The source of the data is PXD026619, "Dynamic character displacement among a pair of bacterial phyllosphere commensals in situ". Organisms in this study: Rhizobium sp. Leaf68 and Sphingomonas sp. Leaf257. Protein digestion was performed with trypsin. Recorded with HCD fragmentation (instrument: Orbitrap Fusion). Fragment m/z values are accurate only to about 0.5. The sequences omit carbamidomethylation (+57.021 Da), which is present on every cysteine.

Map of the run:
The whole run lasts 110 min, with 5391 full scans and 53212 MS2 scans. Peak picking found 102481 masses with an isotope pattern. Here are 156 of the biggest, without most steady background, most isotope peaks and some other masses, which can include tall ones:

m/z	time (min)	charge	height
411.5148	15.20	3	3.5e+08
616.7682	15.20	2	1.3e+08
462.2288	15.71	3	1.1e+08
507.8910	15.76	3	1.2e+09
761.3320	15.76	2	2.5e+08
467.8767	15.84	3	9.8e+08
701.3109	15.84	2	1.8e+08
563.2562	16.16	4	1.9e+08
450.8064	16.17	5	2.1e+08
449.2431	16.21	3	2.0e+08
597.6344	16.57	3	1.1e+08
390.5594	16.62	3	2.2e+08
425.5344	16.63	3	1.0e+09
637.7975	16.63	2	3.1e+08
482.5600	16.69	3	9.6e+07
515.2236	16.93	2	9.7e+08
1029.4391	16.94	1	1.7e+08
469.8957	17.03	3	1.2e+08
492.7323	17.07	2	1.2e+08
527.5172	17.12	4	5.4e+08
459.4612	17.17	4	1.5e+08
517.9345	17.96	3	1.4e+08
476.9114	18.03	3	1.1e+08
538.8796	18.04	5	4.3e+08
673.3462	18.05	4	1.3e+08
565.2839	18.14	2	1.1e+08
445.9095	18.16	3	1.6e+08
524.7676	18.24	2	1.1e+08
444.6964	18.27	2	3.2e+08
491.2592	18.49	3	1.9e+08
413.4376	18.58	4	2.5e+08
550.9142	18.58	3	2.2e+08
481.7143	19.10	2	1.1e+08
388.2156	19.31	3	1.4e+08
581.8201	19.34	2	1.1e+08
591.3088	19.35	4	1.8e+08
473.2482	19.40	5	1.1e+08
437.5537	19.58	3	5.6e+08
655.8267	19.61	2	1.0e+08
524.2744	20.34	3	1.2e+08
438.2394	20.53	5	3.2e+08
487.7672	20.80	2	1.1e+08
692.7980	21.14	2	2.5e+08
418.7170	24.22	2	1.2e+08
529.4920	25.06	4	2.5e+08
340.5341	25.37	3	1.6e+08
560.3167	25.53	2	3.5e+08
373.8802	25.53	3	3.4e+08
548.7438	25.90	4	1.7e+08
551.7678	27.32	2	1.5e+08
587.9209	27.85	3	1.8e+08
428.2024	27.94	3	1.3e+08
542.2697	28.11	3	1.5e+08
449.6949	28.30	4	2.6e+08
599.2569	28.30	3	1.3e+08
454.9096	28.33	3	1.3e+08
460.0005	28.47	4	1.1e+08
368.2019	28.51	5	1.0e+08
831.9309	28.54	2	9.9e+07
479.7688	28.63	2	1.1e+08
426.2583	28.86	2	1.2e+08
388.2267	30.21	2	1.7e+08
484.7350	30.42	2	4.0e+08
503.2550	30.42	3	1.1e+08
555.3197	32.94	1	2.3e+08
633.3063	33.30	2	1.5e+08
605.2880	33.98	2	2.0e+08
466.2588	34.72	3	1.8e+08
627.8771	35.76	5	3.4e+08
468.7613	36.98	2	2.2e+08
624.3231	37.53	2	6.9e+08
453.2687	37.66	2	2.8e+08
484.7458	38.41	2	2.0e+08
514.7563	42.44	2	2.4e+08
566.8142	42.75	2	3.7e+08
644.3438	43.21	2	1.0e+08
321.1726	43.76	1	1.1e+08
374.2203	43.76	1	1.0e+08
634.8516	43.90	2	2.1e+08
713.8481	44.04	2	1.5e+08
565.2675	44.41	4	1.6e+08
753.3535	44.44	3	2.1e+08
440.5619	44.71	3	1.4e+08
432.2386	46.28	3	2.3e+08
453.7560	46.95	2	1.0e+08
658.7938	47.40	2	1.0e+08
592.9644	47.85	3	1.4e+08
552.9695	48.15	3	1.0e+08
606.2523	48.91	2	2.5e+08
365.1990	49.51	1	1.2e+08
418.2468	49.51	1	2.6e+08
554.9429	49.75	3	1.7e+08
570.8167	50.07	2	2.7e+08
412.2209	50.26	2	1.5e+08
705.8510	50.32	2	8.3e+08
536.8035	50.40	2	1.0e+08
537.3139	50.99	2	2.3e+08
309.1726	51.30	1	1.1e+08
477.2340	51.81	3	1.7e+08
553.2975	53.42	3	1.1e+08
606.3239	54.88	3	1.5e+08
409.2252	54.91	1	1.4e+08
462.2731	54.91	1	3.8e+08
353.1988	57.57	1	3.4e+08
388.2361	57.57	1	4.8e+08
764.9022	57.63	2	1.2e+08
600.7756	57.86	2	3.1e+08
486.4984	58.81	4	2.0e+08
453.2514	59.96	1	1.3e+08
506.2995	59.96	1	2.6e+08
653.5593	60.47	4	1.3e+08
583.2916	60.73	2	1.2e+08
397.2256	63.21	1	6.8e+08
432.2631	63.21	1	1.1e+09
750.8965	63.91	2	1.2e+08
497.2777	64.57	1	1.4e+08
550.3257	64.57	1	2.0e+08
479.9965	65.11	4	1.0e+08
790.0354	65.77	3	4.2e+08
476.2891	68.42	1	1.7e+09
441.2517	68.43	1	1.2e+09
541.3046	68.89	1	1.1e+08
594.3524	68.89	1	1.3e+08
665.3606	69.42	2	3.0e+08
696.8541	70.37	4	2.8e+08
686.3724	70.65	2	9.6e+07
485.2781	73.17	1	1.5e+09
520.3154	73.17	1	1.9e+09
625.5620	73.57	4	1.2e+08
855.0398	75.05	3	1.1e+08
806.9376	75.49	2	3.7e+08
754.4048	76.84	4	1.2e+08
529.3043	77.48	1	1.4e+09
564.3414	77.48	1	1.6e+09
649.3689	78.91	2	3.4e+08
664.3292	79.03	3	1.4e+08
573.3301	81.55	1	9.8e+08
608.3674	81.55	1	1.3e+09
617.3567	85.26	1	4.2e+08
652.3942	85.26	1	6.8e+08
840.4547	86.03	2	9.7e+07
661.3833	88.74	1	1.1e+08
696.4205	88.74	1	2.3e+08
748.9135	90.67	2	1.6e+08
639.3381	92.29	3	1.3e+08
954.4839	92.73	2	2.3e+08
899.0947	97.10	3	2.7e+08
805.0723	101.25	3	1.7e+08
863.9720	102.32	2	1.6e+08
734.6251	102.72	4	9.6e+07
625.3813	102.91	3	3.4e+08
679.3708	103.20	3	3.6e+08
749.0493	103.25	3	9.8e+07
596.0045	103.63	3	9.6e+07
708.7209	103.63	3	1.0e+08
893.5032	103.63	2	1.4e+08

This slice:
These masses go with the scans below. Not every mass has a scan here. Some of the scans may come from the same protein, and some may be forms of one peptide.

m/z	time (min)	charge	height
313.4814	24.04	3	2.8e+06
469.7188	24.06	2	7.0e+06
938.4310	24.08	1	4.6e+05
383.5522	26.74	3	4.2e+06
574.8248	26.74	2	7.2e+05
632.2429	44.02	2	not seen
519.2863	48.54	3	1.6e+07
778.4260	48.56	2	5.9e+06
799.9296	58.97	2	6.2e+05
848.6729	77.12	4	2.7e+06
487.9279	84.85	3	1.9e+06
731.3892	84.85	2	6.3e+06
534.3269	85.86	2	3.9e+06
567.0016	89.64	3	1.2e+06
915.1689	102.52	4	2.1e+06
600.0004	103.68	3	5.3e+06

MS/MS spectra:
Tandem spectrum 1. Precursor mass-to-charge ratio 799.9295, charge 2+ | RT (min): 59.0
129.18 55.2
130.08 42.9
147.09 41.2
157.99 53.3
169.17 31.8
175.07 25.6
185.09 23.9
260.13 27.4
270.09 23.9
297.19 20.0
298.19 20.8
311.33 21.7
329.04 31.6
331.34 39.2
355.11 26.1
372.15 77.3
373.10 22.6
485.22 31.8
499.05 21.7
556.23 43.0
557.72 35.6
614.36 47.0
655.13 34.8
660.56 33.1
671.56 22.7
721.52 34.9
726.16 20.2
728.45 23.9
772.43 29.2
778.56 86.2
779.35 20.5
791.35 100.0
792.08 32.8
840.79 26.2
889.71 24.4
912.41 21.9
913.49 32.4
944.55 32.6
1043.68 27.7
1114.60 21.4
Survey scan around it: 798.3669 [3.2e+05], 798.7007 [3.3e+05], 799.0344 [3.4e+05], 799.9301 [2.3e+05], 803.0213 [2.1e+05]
Proposed peptide: (+43.01)-NVDIAVVNREDAIK (0.90)
Protein: NADH-quinone oxidoreductase subunit D (nuoD, A0ABU5LNN9, Sphingomonas sanguinis)
Annotation: b3 (372.15), y1-H2O (129.18), b1 (157.99), y11²⁺ (614.36), b5 (556.23), y1 (147.09), y3 (331.34), y10²⁺ (557.72), y13²⁺ (721.52), y8 (944.55), b4 (485.22), y9 (1043.68), y2 (260.13), b3-NH3 (355.11), b3 iso1 (373.10), y10 (1114.60)

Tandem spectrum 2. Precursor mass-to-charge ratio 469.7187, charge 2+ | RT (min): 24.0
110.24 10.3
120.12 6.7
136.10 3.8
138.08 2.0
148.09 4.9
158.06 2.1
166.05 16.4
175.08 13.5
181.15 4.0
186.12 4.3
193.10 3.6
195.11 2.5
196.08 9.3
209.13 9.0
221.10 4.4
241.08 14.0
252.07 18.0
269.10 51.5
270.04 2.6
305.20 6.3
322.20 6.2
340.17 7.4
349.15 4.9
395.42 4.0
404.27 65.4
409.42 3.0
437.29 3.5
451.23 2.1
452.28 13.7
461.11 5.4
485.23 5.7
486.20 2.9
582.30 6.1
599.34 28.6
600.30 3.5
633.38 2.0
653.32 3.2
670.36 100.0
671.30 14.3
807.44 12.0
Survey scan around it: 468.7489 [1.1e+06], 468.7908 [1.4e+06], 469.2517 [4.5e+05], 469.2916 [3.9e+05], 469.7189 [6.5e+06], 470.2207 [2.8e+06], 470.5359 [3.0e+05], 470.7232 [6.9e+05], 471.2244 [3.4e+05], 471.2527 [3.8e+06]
Proposed peptide: MHANYFR (0.99)
Protein: NADH-quinone oxidoreductase subunit D (nuoD, A0ABU5LNN9, Sphingomonas sanguinis)
Annotation: y5 (670.36), y6²⁺ (404.27), b2 (269.10), y4 (599.34), b2-NH3 (252.07), y5 iso1 (671.30), a2 (241.08), y1 (175.08), y6 (807.44), imm. H (110.24), b3 (340.17), imm. F (120.12), y2-NH3 (305.20), y4-NH3 (582.30), y3 (485.23), imm. Y (136.10), b4-NH3 (437.29), y5-NH3 (653.32), y1-NH3 (158.06)

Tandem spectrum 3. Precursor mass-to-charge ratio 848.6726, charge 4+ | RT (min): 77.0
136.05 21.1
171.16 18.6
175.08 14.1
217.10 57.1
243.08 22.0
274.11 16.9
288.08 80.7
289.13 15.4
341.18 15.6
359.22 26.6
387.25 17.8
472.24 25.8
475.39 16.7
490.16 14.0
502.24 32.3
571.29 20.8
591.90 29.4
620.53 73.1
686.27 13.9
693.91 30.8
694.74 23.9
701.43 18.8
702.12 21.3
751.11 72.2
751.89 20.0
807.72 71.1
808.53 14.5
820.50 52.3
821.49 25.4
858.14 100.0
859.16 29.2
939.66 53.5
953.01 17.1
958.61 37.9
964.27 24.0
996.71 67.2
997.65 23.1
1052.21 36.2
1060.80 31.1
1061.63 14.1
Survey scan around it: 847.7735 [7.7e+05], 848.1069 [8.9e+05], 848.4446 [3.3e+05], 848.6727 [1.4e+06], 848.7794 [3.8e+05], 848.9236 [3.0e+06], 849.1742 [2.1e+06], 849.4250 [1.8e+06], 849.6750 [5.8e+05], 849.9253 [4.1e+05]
Proposed peptide: TDAVDPTTGDVSIQNYTINFGPQHPAAHGVLR (0.90)
Protein: NADH-quinone oxidoreductase subunit D (nuoD, A0ABU5LNN9, Sphingomonas sanguinis)
Annotation: y16²⁺ (858.14), b3 (288.08), y12²⁺ (620.53), y14²⁺ (751.11), y18²⁺ (996.71), b2 (217.10), y17²⁺ (939.66), y8 (820.50), b5 (502.24), y19²⁺ (1060.80), y13²⁺ (693.91), y11²⁺ (591.90), a4 (359.22), y8 iso1 (821.49), y27³⁺ (964.27), imm. Y (136.05), a6 (571.29), y3 (387.25), y1 (175.08)

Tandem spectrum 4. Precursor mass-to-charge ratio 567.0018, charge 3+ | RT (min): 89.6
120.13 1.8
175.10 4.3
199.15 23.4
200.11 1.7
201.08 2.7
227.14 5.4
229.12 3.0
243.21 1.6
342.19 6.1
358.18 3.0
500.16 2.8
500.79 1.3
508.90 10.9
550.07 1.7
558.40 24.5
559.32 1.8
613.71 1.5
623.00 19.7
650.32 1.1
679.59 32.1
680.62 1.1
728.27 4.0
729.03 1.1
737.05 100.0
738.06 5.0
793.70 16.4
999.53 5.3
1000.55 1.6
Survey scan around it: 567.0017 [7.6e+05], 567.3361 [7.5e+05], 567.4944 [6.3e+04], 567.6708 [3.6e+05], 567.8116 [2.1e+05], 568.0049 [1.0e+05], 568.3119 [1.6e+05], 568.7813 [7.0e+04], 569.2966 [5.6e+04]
Proposed peptide: LLDLEVPLRAQYLR (0.99)
Protein: NADH-quinone oxidoreductase subunit D (nuoD, A0ABU5LNN9, Sphingomonas sanguinis)
Annotation: y12²⁺ (737.05), y11²⁺ (679.59), y9²⁺ (558.40), a2 (199.15), y10²⁺ (623.00), y13²⁺ (793.70), y8²⁺ (508.90), b3 (342.19), b2 (227.14), y8-NH3 (999.53), y1 (175.10), y8-NH3 iso1 (1000.55), y5 (650.32)

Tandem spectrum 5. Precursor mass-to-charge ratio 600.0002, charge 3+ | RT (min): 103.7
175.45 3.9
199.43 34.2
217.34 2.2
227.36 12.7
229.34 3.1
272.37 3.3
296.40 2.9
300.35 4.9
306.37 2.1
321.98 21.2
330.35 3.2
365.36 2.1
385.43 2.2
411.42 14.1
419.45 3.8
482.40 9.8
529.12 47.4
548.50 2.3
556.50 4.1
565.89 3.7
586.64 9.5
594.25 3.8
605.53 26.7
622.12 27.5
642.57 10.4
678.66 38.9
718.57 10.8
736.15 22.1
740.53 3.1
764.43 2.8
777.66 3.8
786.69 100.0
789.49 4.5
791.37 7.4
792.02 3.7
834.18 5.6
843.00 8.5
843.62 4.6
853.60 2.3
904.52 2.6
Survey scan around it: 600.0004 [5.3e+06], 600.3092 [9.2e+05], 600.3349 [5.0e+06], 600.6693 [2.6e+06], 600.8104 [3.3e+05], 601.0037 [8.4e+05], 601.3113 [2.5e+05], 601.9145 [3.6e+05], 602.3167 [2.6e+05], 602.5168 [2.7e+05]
Proposed peptide: LLTDIADWLDTRLPR (0.99)
Protein: NADH-quinone oxidoreductase subunit D (nuoD, A0ABU5LNN9, Sphingomonas sanguinis)
Annotation: y13²⁺ (786.69), y8²⁺ (529.12), y11²⁺ (678.66), a2 (199.43), y10²⁺ (622.12), y12²⁺ (736.15), y5²⁺ (321.98), b2 (227.36), y5 (642.57), y9²⁺ (586.64), y14²⁺ (843.00), a3 (300.35), b5 (556.50), y1 (175.45), parent-H2O³⁺ (594.25), y2 (272.37), y6-NH3 (740.53), y7-NH3 (853.60), y3 (385.43)

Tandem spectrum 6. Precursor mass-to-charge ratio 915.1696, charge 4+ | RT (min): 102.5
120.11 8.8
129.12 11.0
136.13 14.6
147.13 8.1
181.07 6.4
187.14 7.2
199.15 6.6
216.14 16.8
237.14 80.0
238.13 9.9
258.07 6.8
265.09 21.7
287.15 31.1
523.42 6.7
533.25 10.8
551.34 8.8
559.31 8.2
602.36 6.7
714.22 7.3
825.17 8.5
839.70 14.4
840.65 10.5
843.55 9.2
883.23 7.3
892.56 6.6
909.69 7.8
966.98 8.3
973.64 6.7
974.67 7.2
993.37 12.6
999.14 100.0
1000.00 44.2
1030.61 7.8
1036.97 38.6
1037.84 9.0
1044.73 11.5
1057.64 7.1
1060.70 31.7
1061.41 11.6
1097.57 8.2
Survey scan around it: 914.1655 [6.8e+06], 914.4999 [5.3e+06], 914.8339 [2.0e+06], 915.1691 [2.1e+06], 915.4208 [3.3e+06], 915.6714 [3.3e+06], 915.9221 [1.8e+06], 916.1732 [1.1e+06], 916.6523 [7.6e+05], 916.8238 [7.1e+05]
Proposed peptide: TYSQALPYFDRLDYCSPMCMEHSFVLAVEK (0.90)
Protein: NADH-quinone oxidoreductase subunit D (nuoD, A0ABU5LNN9, Sphingomonas sanguinis)
Annotation: y24³⁺ (999.14), a2 (237.14), y25³⁺ (1036.97), b2 (265.09), imm. Y (136.13), y14²⁺ (839.70), y17²⁺ (1044.73), y1-H2O (129.12), b5-H2O (533.25), imm. F (120.11), b5 (551.34), y5 (559.31), y1 (147.13), y15²⁺ (883.23), y2-H2O (258.07), y8 (892.56)

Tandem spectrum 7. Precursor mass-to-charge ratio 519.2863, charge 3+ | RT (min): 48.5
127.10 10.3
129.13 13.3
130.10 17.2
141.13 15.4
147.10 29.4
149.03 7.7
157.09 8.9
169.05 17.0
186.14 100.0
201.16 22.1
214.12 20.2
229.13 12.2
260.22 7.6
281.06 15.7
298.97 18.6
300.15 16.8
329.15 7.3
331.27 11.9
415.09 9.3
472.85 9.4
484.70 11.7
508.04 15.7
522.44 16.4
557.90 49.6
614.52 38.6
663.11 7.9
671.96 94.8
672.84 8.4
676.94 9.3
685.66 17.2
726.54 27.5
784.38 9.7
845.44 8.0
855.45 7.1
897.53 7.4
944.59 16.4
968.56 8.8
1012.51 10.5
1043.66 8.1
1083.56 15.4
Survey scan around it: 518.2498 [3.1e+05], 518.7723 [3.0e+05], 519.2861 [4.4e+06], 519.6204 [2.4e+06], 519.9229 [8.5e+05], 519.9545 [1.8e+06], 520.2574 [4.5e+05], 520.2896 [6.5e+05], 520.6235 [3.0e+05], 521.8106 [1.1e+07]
Relative to scan 1, this peptide measures about 43.01 Da lighter. Shared peaks include that scan's y1, y2, y3, y8, y9, y10²⁺ and y11²⁺. Moved by the same mass: that scan's b3 to 329.15.
Proposed peptide: NVDIAVVNREDAIK (0.99)
Protein: NADH-quinone oxidoreductase subunit D (nuoD, A0ABU5LNN9, Sphingomonas sanguinis)
Annotation: a2 (186.14), y12²⁺ (671.96), y10²⁺ (557.90), y11²⁺ (614.52), y1 (147.10), b2 (214.12), y1-NH3 (130.10), y8 (944.59), y9²⁺ (522.44), y1-H2O (129.13), y3 (331.27), y8²⁺ (472.85), y9 (1043.66), y7 (845.44), y12-H2O²⁺ (663.11), y2 (260.22), b3 (329.15)

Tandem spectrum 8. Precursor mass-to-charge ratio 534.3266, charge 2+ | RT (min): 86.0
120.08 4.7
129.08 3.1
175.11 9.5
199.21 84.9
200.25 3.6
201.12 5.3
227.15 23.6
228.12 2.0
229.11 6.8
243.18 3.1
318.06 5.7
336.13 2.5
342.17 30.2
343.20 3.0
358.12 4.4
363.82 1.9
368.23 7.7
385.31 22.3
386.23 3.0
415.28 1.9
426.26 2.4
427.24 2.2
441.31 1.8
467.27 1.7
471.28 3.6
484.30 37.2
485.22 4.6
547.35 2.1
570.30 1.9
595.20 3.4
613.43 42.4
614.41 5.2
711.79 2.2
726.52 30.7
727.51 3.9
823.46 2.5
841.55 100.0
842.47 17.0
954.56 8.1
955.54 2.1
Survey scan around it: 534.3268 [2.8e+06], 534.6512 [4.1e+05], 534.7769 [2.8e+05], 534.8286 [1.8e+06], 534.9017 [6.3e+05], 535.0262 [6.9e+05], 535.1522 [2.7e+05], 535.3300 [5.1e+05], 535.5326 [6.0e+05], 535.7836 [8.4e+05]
Compared with scan 4, this peptide measures about 631.34 Da lighter. The peaks in common include that scan's b2, b3 and y1.
Proposed peptide: LLDLEVPLR (0.99)
Protein: NADH-quinone oxidoreductase subunit D (nuoD, A0ABU5LNN9, Sphingomonas sanguinis)
Annotation: y7 (841.55), a2 (199.21), y5 (613.43), y4 (484.30), y6 (726.52), b3 (342.17), b2 (227.15), y3 (385.31), y7 iso1 (842.47), y1 (175.11), y8 (954.56), y3-NH3 (368.23), y5 iso1 (614.41), y4 iso1 (485.22), y6 iso1 (727.51), y3 iso1 (386.23), y7-H2O (823.46), y8 iso1 (955.54), y4-NH3 (467.27)

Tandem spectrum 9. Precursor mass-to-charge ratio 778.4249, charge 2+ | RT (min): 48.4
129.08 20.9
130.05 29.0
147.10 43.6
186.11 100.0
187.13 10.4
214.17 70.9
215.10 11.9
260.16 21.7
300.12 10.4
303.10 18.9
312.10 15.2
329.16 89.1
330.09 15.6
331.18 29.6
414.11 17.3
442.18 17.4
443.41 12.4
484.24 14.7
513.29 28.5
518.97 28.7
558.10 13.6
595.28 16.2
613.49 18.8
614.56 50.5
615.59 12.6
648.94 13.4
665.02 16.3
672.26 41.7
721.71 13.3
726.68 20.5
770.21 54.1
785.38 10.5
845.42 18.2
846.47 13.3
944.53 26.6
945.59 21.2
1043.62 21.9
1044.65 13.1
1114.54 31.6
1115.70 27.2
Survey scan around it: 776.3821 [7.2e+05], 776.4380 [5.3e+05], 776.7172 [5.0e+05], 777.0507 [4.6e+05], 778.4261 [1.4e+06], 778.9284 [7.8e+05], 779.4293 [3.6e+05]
Same neutral mass as scan 7, at another charge and at about the same time. The peaks in common include that scan's y1, y2, y3, y7, y8, y9, y11²⁺ and y12²⁺.
Proposed peptide: NVDIAVVNREDAIK (0.99)
Protein: NADH-quinone oxidoreductase subunit D (nuoD, A0ABU5LNN9, Sphingomonas sanguinis)
Annotation: a2 (186.11), b3 (329.16), b2 (214.17), parent-NH3²⁺ (770.21), y11²⁺ (614.56), y1 (147.10), y12²⁺ (672.26), y10 (1114.54), y3 (331.18), y1-NH3 (130.05), b5 (513.29), y10 iso1 (1115.70), y8 (944.53), y9 (1043.62), y2 (260.16), y1-H2O (129.08), b11²⁺ (613.49), y7 (845.42), b4 (442.18), b6-NH3 (595.28), b3-NH3 (312.10), b12²⁺ (648.94), y9 iso1 (1044.65)

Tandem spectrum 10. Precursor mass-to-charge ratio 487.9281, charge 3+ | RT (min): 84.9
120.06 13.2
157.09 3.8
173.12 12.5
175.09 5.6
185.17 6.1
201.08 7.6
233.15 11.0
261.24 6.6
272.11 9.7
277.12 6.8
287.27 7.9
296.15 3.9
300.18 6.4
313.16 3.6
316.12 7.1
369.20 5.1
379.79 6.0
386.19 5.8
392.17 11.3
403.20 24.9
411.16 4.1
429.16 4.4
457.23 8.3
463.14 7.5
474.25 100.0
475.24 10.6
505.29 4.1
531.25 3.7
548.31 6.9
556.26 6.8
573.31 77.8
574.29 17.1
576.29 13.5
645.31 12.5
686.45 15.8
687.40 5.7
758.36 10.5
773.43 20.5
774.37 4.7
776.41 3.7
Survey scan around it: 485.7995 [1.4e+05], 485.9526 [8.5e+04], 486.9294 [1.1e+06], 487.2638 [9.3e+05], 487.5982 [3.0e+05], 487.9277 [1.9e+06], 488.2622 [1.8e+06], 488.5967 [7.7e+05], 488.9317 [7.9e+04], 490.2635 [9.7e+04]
Proposed peptide: LFEDAISLVANNR (0.99)
Protein: NADH-quinone oxidoreductase subunit D (nuoD, A0ABU5LNN9, Sphingomonas sanguinis)
Annotation: y4 (474.25), y5 (573.31), y3 (403.20), y7 (773.43), y5 iso1 (574.29), y6 (686.45), b5 (576.29), imm. F (120.06), a2 (233.15), y4 iso1 (475.24), b7-H2O (758.36), y2-NH3 (272.11), y4-NH3 (457.23), y5²⁺ (287.27), a5 (548.31), y5-NH3 (556.26), b2 (261.24), b7-H2O²⁺ (379.79), y3-NH3 (386.19), y6 iso1 (687.40), y1 (175.09), y7 iso1 (774.37), b4 (505.29), y1-H2O (157.09), b7 (776.41)

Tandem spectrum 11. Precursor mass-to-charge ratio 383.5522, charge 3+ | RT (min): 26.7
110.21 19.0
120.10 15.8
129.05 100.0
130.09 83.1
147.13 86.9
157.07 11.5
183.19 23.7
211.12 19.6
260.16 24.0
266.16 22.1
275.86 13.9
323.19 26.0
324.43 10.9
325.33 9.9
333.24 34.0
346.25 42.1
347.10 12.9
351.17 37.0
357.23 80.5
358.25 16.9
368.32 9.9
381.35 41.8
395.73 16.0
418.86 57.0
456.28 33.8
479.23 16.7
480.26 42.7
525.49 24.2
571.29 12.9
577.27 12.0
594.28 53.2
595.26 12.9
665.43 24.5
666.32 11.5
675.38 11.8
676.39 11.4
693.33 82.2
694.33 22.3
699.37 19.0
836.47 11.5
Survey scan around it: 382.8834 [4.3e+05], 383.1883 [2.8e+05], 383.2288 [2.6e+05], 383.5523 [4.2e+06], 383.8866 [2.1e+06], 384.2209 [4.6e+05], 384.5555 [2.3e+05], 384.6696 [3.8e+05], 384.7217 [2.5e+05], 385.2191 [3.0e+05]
Proposed peptide: VGGVHQDVPLK (0.99)
Protein: NADH-quinone oxidoreductase subunit D (nuoD, A0ABU5LNN9, Sphingomonas sanguinis)
Annotation: a2 or y1-H2O (129.05), y1 (147.13), b7 (693.33), y3 (357.23), y7²⁺ (418.86), y4 (456.28), y10²⁺ (525.49), y2 (260.16), b7 iso1 (694.33), y6 (699.37), y3 iso1 (358.25), y5 (571.29), y7 (836.47), b2 (157.07)

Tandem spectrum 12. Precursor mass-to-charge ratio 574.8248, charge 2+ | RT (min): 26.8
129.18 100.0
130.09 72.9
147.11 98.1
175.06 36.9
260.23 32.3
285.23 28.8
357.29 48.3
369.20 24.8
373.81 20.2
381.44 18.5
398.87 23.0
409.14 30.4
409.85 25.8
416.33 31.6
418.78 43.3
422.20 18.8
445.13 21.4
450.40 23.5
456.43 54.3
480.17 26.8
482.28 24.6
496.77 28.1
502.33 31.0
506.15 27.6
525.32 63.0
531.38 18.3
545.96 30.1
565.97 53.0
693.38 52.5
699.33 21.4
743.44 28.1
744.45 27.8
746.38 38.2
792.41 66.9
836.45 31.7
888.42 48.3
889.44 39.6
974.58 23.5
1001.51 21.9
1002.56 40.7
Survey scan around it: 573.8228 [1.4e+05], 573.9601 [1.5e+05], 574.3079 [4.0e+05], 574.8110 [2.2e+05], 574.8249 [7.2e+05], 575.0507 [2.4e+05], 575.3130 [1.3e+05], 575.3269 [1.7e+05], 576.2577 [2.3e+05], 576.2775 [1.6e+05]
The same neutral mass as scan 11, in a different charge state and at about the same time. Shared peaks include scan 11's y1, y2, y3, y4, y6, y7, y7²⁺ and y10²⁺.
Proposed peptide: VGGVHQDVPLK (0.99)
Protein: NADH-quinone oxidoreductase subunit D (nuoD, A0ABU5LNN9, Sphingomonas sanguinis)
Annotation: a2 or y1-H2O (129.18), y1 (147.11), b8 (792.41), y10²⁺ (525.32), y4 (456.43), parent-H2O²⁺ (565.97), b7 (693.38), y3 (357.29), y7²⁺ (418.78), b10 (1002.56), y2 (260.23), y7 (836.45), a4 (285.23), y9²⁺ (496.77), y7-H2O²⁺ (409.85), y9-H2O or a10 (974.58), b5 (450.40), y6 (699.33)

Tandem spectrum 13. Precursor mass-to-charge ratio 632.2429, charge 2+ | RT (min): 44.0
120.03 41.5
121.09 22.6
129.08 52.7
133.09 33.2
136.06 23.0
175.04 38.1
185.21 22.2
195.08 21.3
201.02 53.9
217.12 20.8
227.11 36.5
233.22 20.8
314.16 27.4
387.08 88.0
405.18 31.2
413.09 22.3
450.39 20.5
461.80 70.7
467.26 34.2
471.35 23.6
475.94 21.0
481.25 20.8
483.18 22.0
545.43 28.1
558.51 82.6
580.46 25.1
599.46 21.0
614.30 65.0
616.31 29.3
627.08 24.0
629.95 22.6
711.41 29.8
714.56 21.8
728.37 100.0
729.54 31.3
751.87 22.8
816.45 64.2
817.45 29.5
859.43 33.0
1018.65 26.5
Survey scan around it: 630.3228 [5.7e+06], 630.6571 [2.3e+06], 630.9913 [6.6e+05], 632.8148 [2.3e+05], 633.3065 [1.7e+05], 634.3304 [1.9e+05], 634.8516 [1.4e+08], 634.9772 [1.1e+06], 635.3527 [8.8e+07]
Proposed peptide: EDCMNFYER (0.99)
Protein: NADH-quinone oxidoreductase subunit D (nuoD, A0ABU5LNN9, Sphingomonas sanguinis)
Annotation: y5 (728.37), b3-H2O (387.08), y4 (614.30), imm. F (120.03), y1 (175.04), b2-H2O (227.11), y3 (467.26), y6 (859.43), y5 iso1 (729.54), b3 (405.18), y5-NH3 (711.41), imm. Y (136.06), a2 (217.12)

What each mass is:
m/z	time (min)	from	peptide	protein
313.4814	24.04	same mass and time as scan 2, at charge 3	MHANYFR	nuoD
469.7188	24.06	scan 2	MHANYFR	nuoD
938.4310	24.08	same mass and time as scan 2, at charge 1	MHANYFR	nuoD
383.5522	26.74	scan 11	VGGVHQDVPLK	nuoD
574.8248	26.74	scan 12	VGGVHQDVPLK	nuoD
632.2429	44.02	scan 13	EDCMNFYER	nuoD
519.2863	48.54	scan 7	NVDIAVVNREDAIK	nuoD
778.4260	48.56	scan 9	NVDIAVVNREDAIK	nuoD
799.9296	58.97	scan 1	(+43.01)-NVDIAVVNREDAIK	nuoD
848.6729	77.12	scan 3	TDAVDPTTGDVSIQNYTINFGPQHPAAHGVLR	nuoD
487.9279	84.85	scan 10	LFEDAISLVANNR	nuoD
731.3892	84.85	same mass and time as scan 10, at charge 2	LFEDAISLVANNR	nuoD
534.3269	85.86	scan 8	LLDLEVPLR	nuoD
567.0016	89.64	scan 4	LLDLEVPLRAQYLR	nuoD
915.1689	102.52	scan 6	TYSQALPYFDRLDYCSPMCMEHSFVLAVEK	nuoD
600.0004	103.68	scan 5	LLTDIADWLDTRLPR	nuoD

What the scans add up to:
- Scans 1, 2, 3, 4, 5, 6, 7, 8, 9, 10, 11, 12 and 13: 10 peptides of NADH-quinone oxidoreductase subunit D (nuoD, A0ABU5LNN9, Sphingomonas sanguinis). These scans cover residues 12-43, 75-118, 155-163, 169-214 and 220-233 of its 411 residues.